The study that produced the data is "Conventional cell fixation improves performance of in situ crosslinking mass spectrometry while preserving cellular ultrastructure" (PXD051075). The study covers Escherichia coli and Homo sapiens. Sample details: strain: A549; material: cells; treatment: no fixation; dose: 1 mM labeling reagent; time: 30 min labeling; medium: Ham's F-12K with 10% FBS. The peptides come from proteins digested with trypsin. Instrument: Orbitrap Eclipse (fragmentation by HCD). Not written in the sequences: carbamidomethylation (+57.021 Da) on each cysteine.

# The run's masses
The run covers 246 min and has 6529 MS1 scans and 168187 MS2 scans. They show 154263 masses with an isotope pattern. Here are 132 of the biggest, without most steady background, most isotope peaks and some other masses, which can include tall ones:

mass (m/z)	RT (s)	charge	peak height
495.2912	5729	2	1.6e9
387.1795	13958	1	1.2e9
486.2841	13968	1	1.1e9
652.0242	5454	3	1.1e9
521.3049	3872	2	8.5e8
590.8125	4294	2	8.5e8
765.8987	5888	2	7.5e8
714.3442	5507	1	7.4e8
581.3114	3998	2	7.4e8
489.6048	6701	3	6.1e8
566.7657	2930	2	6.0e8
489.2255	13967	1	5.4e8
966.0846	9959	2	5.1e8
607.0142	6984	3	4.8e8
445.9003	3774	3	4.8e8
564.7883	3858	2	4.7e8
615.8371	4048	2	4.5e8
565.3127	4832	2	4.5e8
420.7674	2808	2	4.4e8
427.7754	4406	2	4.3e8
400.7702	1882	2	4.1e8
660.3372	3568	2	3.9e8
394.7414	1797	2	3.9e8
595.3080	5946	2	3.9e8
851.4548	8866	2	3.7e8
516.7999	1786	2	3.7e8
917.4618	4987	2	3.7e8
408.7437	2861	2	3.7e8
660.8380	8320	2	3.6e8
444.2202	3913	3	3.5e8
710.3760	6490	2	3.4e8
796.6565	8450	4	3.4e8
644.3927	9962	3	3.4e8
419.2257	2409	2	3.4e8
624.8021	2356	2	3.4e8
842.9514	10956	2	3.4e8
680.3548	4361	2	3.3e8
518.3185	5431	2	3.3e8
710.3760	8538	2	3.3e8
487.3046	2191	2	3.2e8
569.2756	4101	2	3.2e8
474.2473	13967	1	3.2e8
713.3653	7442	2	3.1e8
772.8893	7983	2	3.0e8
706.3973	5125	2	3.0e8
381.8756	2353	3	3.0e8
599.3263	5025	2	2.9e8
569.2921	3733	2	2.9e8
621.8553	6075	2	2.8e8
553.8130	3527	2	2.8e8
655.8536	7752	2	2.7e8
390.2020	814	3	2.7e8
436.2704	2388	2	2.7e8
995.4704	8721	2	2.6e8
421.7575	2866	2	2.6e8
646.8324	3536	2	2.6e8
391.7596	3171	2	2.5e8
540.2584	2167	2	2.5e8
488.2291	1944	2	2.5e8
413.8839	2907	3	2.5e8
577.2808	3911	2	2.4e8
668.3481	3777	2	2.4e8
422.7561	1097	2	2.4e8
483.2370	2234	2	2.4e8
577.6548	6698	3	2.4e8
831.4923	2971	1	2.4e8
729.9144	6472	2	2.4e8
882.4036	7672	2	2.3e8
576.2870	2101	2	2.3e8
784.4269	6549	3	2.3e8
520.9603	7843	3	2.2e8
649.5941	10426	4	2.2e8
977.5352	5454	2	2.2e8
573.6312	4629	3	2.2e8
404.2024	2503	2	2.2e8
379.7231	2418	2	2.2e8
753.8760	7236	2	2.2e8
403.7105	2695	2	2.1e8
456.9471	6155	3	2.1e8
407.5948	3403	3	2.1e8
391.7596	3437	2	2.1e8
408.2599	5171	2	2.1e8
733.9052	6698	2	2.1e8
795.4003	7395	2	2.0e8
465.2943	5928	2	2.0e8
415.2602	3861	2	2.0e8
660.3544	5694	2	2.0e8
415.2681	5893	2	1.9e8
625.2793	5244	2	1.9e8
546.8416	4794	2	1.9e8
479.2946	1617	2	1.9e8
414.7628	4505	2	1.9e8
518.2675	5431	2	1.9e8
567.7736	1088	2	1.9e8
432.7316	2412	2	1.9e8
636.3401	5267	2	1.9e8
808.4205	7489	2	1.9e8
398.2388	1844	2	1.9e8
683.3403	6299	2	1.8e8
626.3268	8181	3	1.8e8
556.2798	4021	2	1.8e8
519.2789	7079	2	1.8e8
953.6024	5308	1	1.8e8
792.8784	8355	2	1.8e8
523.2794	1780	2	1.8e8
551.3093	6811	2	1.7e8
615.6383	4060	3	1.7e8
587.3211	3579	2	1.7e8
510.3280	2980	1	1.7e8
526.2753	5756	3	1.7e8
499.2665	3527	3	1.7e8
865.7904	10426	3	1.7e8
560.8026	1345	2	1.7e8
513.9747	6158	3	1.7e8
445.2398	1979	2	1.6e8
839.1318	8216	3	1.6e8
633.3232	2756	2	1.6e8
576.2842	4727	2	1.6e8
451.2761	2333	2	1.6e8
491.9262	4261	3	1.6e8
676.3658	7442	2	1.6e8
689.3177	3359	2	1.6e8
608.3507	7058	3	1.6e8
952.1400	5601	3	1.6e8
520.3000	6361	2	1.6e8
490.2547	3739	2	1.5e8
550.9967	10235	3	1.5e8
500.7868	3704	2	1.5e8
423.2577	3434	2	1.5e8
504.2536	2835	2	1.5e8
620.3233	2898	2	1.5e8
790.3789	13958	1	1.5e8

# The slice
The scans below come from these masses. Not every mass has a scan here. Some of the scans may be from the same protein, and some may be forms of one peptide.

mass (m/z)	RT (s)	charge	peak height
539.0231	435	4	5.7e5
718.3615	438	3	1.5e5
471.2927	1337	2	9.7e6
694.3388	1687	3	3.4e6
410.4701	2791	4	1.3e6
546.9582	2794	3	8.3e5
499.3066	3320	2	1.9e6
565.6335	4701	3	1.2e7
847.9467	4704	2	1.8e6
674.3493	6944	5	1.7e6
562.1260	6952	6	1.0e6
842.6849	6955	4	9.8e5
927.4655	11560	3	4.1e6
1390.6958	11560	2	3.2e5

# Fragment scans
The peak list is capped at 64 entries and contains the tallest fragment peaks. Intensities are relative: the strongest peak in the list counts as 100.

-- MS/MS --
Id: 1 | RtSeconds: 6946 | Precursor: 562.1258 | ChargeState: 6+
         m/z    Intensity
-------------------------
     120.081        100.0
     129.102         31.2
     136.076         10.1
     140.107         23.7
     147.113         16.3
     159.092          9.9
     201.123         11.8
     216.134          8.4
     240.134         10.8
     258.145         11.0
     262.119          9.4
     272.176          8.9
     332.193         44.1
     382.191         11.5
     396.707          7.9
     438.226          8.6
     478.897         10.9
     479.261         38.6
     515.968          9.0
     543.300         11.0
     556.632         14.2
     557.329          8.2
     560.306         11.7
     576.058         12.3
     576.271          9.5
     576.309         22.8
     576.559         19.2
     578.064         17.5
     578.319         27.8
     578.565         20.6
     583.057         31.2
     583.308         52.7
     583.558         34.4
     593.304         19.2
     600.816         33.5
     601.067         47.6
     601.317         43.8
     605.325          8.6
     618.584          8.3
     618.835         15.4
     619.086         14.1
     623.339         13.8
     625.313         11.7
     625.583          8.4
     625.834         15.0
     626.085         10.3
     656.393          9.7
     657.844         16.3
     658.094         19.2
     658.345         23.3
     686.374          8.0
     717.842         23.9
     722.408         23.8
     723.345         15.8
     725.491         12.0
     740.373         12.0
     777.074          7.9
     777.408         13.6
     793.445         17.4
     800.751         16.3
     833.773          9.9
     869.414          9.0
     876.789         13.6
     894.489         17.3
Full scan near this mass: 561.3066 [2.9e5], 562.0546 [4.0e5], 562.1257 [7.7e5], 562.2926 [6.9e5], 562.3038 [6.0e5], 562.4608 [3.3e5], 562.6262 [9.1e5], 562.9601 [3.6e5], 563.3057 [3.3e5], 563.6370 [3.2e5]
What each peak is: 120.08 is imm. F, 332.19 is y3, 479.26 is y4, 129.10 is y1-H2O, 593.30 is y5, 147.11 is y1, 800.75 is b21+++, 723.35 is y6-NH3, 777.41 is b20+++ isotope, 876.79 is b23+++, 740.37 is y6, 201.12 is b2, 258.15 is y2-NH3, 240.13 is y4++, 833.77 is b22+++, 656.39 is b12++, 515.97 is b14+++, 869.41 is y7, 557.33 is b5, 777.07 is b20+++
Peptide call: ISKEVLAGRPLFPHVLCHNCAVEFNFGQK (prob. 0.90)

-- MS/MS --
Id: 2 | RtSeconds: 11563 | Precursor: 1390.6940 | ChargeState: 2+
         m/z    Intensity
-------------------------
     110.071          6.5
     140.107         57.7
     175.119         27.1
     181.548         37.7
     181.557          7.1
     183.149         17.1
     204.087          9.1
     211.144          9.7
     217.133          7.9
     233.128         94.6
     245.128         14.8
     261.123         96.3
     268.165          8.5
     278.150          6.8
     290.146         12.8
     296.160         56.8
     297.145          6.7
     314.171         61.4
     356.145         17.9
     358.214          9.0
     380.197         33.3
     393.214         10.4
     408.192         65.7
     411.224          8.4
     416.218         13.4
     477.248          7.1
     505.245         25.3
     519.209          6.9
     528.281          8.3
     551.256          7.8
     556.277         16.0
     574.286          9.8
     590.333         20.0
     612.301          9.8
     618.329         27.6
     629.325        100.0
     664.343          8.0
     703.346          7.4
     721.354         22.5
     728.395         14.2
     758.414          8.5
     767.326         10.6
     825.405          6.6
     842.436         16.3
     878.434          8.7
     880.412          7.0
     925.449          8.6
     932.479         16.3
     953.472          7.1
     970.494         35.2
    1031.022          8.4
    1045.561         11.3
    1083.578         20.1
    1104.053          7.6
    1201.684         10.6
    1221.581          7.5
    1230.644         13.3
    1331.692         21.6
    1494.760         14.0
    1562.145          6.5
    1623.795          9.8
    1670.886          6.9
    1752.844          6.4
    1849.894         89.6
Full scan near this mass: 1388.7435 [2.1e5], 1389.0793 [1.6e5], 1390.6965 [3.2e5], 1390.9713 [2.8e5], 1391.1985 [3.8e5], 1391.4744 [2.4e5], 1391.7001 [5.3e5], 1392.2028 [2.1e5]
What each peak is: 629.33 is y5, 261.12 is internal-PY, 233.13 is internal-PY-CO, 1849.89 is y15, 408.19 is internal-PYF, 314.17 is b2, 296.16 is b2-H2O, 970.49 is y8, 618.33 is internal-PYFPI, 175.12 is y1, 505.25 is internal-PYFP, 721.35 is b5, 1331.69 is y11, 1083.58 is y9, 356.15 is internal-PEE, 183.15 is internal-PI-CO, 842.44 is y7, 556.28 is b4-H2O, 245.13 is internal-FP, 728.40 is y6, 1494.76 is y12, 1230.64 is y10, 290.15 is y2, 767.33 is internal-PEEYTF, 393.21 is b3-H2O, 612.30 is y5-NH3, 574.29 is b4, 1623.80 is y13, 211.14 is internal-PI, 358.21 is internal-FPI, 925.45 is y15++, 411.22 is b3, 217.13 is internal-FP-CO, 1104.05 is y18++, 703.35 is b5-H2O, 953.47 is y8-NH3, 519.21 is internal-PEEY, 297.15 is b2-NH3, 825.41 is y7-NH3, 1752.84 is y14
Peptide call: EK(+56.03)PYFPIPEEYTFIQNVPLEDR (prob. 0.90)

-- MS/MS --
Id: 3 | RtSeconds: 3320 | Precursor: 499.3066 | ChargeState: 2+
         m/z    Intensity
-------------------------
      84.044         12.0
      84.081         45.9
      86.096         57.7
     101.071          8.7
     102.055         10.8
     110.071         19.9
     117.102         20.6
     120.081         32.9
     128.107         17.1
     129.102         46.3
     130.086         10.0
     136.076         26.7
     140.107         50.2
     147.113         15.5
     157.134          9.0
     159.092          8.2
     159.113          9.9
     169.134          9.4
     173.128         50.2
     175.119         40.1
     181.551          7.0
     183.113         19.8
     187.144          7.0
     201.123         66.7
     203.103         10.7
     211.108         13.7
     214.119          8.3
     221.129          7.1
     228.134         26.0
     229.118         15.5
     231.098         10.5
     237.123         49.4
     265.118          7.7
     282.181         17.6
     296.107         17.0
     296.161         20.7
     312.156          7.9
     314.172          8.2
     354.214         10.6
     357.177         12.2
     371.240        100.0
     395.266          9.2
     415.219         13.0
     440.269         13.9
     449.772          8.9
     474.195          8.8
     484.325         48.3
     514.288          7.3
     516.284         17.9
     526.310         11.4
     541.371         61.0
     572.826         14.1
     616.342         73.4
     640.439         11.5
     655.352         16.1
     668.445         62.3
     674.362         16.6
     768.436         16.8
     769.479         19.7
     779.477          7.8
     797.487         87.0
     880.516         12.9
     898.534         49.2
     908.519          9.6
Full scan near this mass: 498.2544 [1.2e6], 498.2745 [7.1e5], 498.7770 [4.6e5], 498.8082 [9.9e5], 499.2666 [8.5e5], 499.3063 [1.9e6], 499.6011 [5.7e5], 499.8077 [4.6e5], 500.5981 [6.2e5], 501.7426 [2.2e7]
What each peak is: 371.24 is y3, 797.49 is y6, 201.12 is b2, 668.45 is y5, 86.10 is imm. L/I, 173.13 is a2, 898.53 is y7, 484.33 is y4, 175.12 is y1, 296.16 is internal-EK(+56.03)-H2O, 183.11 is b2-H2O, 415.22 is internal-TEK(+56.03), 84.04 is imm. E-H2O, 102.06 is imm. E, 203.10 is internal-TE-CO, 354.21 is y3-NH3, 231.10 is internal-TE, 395.27 is internal-K(+56.03)IP, 449.77 is y7++, 314.17 is internal-EK(+56.03), 312.16 is b3-H2O, 779.48 is y6-H2O, 514.29 is b4
Peptide call: VTEK(+56.03)IPVR (prob. 0.90)

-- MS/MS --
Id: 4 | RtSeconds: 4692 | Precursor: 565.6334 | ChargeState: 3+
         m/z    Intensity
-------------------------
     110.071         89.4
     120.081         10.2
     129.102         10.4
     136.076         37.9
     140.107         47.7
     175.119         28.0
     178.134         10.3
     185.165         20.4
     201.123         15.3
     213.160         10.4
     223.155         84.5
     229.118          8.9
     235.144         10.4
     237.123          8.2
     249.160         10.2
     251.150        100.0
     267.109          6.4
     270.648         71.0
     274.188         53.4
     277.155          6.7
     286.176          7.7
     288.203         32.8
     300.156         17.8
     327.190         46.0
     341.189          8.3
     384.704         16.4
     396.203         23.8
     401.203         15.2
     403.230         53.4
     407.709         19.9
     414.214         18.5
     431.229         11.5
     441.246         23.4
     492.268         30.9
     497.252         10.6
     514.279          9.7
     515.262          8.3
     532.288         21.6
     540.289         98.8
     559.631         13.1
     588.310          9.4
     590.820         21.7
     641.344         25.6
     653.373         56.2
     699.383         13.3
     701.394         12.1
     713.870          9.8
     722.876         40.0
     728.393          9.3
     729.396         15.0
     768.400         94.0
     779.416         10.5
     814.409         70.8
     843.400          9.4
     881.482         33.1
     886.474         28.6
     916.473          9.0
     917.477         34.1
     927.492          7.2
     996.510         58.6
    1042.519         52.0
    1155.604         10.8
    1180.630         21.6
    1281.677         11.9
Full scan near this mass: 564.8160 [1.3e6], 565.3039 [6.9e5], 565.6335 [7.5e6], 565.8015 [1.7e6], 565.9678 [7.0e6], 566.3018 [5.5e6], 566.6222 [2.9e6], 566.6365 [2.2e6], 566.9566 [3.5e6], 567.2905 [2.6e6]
What each peak is: 251.15 is b2, 540.29 is y4, 768.40 is y6, 110.07 is imm. H, 223.16 is a2, 270.65 is y4++, 814.41 is b6, 996.51 is y8, 653.37 is y5, 274.19 is y2, 403.23 is y3, 1042.52 is b8, 327.19 is y5++, 722.88 is y11++, 136.08 is imm. Y, 881.48 is y7, 175.12 is y1, 641.34 is y10++, 396.20 is b3-H2O, 441.25 is y7++, 590.82 is y9++, 1180.63 is y9, 407.71 is b6++, 414.21 is b3, 300.16 is internal-K(+56.03)D, 384.70 is y6++, 201.12 is internal-DI-CO, 401.20 is internal-TK(+56.03)D, 699.38 is b5, 559.63 is precursor-H2O+++, 1281.68 is y10, 1155.60 is b9, 497.25 is b4-H2O, 779.42 is y12++, 249.16 is internal-LY-CO, 713.87 is y11-H2O++, 229.12 is internal-DI, 341.19 is b5-H2O++, 515.26 is b4, 286.18 is internal-TK(+56.03), 927.49 is b7, 277.16 is internal-LY, 267.11 is internal-HE
Peptide call: HLYTK(+56.03)DIDIHEVR (prob. 0.90)

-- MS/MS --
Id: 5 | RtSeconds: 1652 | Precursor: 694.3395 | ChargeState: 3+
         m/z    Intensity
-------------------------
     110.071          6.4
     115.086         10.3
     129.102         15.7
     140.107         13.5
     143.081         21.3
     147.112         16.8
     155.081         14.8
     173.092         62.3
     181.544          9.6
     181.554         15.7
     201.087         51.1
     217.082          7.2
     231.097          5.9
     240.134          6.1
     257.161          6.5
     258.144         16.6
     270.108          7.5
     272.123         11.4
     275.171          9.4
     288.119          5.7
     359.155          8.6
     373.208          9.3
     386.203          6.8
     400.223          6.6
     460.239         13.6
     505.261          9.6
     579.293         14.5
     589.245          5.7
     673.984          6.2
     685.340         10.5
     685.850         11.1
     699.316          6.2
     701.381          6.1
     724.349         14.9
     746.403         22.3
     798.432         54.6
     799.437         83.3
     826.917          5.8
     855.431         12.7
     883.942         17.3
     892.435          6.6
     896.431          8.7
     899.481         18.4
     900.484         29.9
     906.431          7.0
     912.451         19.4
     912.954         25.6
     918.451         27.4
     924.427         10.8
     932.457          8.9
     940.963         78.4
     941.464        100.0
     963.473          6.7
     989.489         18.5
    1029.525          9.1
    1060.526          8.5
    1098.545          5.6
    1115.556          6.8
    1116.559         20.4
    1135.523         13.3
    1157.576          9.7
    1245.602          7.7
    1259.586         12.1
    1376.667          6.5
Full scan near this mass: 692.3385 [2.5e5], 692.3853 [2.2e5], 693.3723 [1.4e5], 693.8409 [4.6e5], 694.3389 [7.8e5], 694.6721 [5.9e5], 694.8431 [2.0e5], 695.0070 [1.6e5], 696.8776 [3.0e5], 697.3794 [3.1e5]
What each peak is: 941.46 is y21++ isotope, 940.96 is y21++, 173.09 is a2, 201.09 is b2, 918.45 is y8, 912.95 is y20++ isotope, 746.40 is y6, 912.45 is y20++, 989.49 is y9, 883.94 is y19++, 147.11 is y1, 258.14 is y2-NH3, 129.10 is y1-H2O, 579.29 is y11++, 855.43 is y18++, 924.43 is b12, 1157.58 is y11, 505.26 is y4, 275.17 is y2, 932.46 is y21-NH3++, 896.43 is a12, 359.16 is internal-TEQ, 1060.53 is y10, 386.20 is y3-H2O, 257.16 is y2-H2O, 699.32 is b9, 240.13 is internal-APA, 826.92 is y17++
Peptide call: AEGGGGGGRPGAPAAGDGK(+56.03)TEQK (prob. 0.85)

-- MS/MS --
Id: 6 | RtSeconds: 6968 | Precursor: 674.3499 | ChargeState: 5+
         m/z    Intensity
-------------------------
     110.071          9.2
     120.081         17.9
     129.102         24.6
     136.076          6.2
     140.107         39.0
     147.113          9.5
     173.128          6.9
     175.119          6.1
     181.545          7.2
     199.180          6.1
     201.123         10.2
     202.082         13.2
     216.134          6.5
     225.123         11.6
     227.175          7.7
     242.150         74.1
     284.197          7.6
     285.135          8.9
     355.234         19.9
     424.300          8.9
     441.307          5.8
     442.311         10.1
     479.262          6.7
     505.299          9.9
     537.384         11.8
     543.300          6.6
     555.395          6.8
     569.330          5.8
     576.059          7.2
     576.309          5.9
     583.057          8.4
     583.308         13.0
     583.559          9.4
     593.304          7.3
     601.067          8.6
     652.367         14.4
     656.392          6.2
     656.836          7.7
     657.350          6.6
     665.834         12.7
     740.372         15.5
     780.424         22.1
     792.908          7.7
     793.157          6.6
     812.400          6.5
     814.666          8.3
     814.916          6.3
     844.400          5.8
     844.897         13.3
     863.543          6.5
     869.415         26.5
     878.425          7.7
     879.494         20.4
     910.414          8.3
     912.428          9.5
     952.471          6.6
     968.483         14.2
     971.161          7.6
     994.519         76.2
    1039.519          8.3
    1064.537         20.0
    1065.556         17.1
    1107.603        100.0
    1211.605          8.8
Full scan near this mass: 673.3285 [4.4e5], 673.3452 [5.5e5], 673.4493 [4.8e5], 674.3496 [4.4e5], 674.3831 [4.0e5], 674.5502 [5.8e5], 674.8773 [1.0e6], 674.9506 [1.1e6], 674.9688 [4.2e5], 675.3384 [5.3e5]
Same neutral mass as scan 1, in a different charge state and at about the same time. Shared peaks include scan 1's b2, b12++, y1, y4, y5, y6 and y7.
What each peak is: 869.42 is y7, 129.10 is y1-H2O, 120.08 is imm. F, 740.37 is y6, 968.48 is y8, 201.12 is b2, 147.11 is y1, 110.07 is imm. H, 1039.52 is y9, 593.30 is y5, 173.13 is a2, 479.26 is y4, 656.39 is b12++
Peptide call: ISKEVLAGRPLFPHVLCHNCAVEFNFGQK (prob. 0.90)

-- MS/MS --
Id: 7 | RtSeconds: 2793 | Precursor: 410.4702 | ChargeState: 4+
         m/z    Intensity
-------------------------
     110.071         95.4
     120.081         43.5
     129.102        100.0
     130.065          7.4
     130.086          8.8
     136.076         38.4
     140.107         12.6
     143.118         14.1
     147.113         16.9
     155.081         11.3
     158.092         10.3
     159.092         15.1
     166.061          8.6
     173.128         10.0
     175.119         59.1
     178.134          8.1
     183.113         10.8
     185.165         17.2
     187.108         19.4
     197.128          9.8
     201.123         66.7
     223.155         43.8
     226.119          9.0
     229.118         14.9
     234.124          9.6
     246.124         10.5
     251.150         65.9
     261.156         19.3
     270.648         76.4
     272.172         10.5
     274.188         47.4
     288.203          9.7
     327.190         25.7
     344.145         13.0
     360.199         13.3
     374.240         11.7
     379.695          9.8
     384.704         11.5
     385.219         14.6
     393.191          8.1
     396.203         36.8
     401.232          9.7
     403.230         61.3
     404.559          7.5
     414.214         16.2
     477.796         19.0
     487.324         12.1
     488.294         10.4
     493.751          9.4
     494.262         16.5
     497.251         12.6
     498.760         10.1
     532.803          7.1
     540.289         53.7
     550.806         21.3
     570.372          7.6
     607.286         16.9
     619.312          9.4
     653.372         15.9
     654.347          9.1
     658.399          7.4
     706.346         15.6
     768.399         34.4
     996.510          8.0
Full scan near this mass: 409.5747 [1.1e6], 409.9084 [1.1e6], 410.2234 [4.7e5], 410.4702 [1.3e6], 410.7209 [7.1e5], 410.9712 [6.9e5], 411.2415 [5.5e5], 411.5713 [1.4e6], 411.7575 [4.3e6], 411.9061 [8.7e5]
Compared with scan 4, this peptide measures about 56.03 Da lighter. The peaks in common include scan 4's y3, y4, y4++, y5, y5++, y6, y6++ and y8. Shifted by that mass, divided by the ion's charge: scan 4's b6++ to 379.70.
What each peak is: 110.07 is imm. H, 270.65 is y4++, 201.12 is internal-DI-CO, 251.15 is b2, 403.23 is y3, 175.12 is y1, 540.29 is y4, 274.19 is y2, 223.16 is a2, 136.08 is imm. Y, 396.20 is b3-H2O, 768.40 is y6, 327.19 is y5++, 414.21 is b3, 653.37 is y5, 229.12 is internal-DI, 385.22 is y3-H2O, 344.15 is internal-DID, 497.25 is b4-H2O, 384.70 is y6++, 158.09 is y1-NH3, 498.76 is y8++, 379.70 is b6++, 493.75 is b8++, 996.51 is y8
Peptide call: HLYTKDIDIHEVR (prob. 0.99)

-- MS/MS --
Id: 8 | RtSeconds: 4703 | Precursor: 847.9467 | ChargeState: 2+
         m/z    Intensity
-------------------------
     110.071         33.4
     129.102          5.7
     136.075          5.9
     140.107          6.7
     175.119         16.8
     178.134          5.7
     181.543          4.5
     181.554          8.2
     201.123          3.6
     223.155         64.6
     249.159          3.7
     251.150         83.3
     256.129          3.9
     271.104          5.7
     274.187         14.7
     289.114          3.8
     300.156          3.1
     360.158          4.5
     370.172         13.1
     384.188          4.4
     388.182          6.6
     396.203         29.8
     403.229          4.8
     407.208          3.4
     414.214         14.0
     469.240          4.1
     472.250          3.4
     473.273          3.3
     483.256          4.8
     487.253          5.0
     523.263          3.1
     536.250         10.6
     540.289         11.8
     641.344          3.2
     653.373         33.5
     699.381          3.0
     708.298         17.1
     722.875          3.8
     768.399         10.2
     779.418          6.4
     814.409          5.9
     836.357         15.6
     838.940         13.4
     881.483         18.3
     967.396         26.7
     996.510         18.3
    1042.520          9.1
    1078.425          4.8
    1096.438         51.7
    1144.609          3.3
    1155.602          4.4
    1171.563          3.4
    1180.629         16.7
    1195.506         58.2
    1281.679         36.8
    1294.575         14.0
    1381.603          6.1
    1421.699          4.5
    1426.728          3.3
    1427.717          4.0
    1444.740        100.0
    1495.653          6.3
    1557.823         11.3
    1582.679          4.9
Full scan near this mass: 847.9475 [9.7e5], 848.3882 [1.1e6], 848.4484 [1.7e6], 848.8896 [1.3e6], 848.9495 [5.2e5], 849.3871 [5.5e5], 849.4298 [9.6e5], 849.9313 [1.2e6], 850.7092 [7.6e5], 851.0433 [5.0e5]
The same neutral mass as scan 4, in a different charge state and at about the same time. The peaks in common include scan 4's y6, y7, y8, y9, y10, y10++, y11++ and y12++.
What each peak is: 1444.74 is y11, 251.15 is b2, 223.16 is a2, 1281.68 is y10, 653.37 is y5, 110.07 is imm. H, 396.20 is b3-H2O, 881.48 is y7, 996.51 is y8, 175.12 is y1, 1180.63 is y9, 274.19 is y2, 414.21 is b3, 838.94 is precursor-H2O++, 540.29 is y4, 1557.82 is y12, 768.40 is y6, 1042.52 is b8, 779.42 is y12++, 814.41 is b6, 136.08 is imm. Y, 403.23 is y3, 1421.70 is b11, 1155.60 is b9, 1427.72 is y11-NH3, 722.88 is y11++, 1426.73 is y11-H2O, 641.34 is y10++, 523.26 is y4-NH3, 300.16 is internal-K(+56.03)D, 699.38 is b5
Peptide call: HLYTK(+56.03)DIDIHEVR (prob. 0.90)

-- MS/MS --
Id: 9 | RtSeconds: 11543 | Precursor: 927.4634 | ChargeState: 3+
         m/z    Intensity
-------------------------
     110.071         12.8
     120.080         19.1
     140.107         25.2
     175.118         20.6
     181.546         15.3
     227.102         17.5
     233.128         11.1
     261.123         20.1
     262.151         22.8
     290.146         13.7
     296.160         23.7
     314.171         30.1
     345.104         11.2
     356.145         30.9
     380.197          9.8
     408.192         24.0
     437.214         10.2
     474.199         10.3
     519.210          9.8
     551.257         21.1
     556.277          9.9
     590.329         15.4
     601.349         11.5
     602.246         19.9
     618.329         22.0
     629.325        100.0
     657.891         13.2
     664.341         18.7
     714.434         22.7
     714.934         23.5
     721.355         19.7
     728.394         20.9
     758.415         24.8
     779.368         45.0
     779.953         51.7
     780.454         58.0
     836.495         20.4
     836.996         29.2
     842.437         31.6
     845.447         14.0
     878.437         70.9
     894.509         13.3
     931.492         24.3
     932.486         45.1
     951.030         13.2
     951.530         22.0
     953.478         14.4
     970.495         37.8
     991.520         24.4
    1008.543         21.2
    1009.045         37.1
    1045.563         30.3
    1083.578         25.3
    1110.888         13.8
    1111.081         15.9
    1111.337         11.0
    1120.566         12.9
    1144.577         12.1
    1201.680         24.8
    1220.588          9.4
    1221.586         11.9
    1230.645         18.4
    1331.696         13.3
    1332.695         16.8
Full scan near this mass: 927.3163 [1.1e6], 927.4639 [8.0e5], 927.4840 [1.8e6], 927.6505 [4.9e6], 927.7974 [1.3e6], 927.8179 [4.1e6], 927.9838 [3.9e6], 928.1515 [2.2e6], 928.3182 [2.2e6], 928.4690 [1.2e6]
Same neutral mass as scan 2, in a different charge state and at about the same time. The peaks in common include scan 2's y2, y5, y6, y7, y8, y9, y10 and y11.
What each peak is: 629.33 is y5, 970.50 is y8, 842.44 is y7, 356.15 is internal-PEE, 314.17 is b2, 1083.58 is y9, 931.49 is b7, 408.19 is internal-PYF, 296.16 is b2-H2O, 618.33 is internal-PYFPI, 728.39 is y6, 175.12 is y1, 721.36 is b5, 120.08 is imm. F, 1230.65 is y10, 1332.70 is y11 isotope, 290.15 is y2, 1331.70 is y11, 556.28 is b4-H2O, 519.21 is internal-PEEY
Peptide call: EK(+56.03)PYFPIPEEYTFIQNVPLEDR (prob. 0.90)

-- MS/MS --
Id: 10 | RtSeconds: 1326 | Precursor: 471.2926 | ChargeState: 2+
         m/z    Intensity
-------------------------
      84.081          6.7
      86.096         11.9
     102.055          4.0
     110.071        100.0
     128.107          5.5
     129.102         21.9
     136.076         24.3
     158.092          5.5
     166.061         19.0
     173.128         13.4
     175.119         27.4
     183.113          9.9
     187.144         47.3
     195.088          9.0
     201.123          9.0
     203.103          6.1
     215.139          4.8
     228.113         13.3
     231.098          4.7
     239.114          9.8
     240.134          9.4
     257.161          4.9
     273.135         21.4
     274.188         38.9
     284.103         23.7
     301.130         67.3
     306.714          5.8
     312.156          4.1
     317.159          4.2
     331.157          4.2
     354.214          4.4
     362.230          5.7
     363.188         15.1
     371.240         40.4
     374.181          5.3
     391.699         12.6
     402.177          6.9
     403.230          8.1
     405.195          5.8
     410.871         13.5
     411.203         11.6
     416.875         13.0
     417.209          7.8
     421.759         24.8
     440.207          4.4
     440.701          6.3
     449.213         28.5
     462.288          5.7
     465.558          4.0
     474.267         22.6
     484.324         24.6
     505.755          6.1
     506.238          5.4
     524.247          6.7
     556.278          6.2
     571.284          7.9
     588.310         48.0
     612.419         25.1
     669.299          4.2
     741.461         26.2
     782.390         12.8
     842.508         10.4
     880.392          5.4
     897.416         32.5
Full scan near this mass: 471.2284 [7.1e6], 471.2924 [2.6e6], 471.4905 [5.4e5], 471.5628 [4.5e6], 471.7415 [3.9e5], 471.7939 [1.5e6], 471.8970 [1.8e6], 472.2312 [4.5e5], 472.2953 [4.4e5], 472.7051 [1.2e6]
Against scan 3, this peptide measures about 56.03 Da lighter. The peaks in common include that scan's b2, y1, y3 and y4. Shifted by that mass, divided by the ion's charge: scan 3's y5 to 612.42, y6 to 741.46, y7 to 842.51, y7++ to 421.76.
What each peak is: 371.24 is y3, 274.19 is y2, 175.12 is y1, 741.46 is y6, 612.42 is y5, 421.76 is y7++, 484.32 is y4, 173.13 is a2, 86.10 is imm. L/I, 842.51 is y7, 183.11 is b2-H2O, 201.12 is b2, 84.08 is imm. K-NH3, 306.71 is y5++, 462.29 is precursor-H2O++, 362.23 is y6-H2O++, 158.09 is y1-NH3, 257.16 is y2-NH3, 354.21 is y3-NH3, 312.16 is b3-H2O, 102.06 is imm. E
Peptide call: VTEKIPVR (prob. 0.99)

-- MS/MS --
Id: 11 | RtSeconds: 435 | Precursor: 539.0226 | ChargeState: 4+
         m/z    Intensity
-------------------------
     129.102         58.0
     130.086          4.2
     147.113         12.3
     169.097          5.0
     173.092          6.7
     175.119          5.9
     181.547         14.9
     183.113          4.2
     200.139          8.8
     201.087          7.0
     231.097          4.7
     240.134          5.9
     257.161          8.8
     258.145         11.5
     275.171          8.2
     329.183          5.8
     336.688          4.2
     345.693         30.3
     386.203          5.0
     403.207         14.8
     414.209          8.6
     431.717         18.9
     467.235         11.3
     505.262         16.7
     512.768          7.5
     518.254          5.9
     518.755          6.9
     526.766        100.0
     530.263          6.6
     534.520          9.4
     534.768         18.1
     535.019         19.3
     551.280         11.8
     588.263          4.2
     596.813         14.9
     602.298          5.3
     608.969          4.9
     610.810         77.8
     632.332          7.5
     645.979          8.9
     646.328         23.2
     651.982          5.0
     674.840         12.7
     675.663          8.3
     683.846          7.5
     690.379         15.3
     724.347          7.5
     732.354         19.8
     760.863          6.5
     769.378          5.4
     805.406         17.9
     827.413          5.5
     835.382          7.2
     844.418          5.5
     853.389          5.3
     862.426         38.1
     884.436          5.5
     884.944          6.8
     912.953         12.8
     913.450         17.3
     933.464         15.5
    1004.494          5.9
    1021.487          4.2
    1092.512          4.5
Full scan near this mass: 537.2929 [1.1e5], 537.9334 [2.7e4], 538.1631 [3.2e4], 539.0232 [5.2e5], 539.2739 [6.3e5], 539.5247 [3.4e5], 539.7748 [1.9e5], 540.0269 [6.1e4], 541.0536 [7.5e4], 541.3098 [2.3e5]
Compared with scan 5, this peptide measures about 72.06 Da heavier. Recurring here: that scan's y1, y2 and y4.
What each peak is: 526.77 is b13++, 610.81 is b15++, 129.10 is y1-H2O, 862.43 is y8, 345.69 is y6++, 646.33 is b16++, 732.35 is b18++, 535.02 is precursor-NH3++++ isotope, 431.72 is y8++, 534.77 is precursor-NH3++++, 805.41 is y7, 913.45 is y21++ isotope, 505.26 is y4, 933.46 is y9, 690.38 is y6, 403.21 is y7++, 912.95 is y21++, 674.84 is b17++, 147.11 is y1, 551.28 is y11++, 258.15 is y2-NH3, 467.24 is y9++, 534.52 is precursor-H2O++++, 257.16 is y2-H2O, 200.14 is b2, 414.21 is b10++, 675.66 is y23+++, 275.17 is y2, 201.09 is internal-AE, 518.76 is b13-NH3++ isotope, 884.94 is y20++ isotope, 173.09 is internal-AE-CO, 760.86 is b19++, 1004.49 is y10, 518.25 is b13-NH3++, 240.13 is internal-APA, 329.18 is b3, 827.41 is b10, 844.42 is y8-H2O, 884.44 is y20++, 602.30 is b15-NH3++, 386.20 is b4, 651.98 is y22+++, 169.10 is internal-AP, 608.97 is y21+++, 231.10 is internal-TE, 336.69 is y6-H2O++, 130.09 is y1-NH3, 183.11 is b2-NH3
Peptide call: KAEGGGGGGRPGAPAAGDGKTEQK (prob. 0.99)

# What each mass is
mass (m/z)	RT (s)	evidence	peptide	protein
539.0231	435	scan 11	KAEGGGGGGRPGAPAAGDGKTEQK	HNRNPU
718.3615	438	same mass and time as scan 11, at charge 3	KAEGGGGGGRPGAPAAGDGKTEQK	HNRNPU
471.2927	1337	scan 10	VTEKIPVR	HNRNPU
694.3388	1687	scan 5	AEGGGGGGRPGAPAAGDGK(+56.03)TEQK	HNRNPU
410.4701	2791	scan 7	HLYTKDIDIHEVR	HNRNPU
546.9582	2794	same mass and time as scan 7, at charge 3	HLYTKDIDIHEVR	HNRNPU
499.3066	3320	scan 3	VTEK(+56.03)IPVR	HNRNPU
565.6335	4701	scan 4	HLYTK(+56.03)DIDIHEVR	HNRNPU
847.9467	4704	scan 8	HLYTK(+56.03)DIDIHEVR	HNRNPU
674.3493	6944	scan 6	ISKEVLAGRPLFPHVLCHNCAVEFNFGQK	HNRNPU
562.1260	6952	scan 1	ISKEVLAGRPLFPHVLCHNCAVEFNFGQK	HNRNPU
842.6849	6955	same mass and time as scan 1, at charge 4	ISKEVLAGRPLFPHVLCHNCAVEFNFGQK	HNRNPU
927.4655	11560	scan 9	EK(+56.03)PYFPIPEEYTFIQNVPLEDR	HNRNPU
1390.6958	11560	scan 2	EK(+56.03)PYFPIPEEYTFIQNVPLEDR	HNRNPU

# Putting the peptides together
- Scans 1, 2, 3, 4, 5, 6, 7, 8, 9, 10 and 11: 6 peptides of Heterogeneous nuclear ribonucleoprotein U (HNRNPU, Q00839). These scans cover residues 215-238, 340-360 and 434-484 of its 825 residues.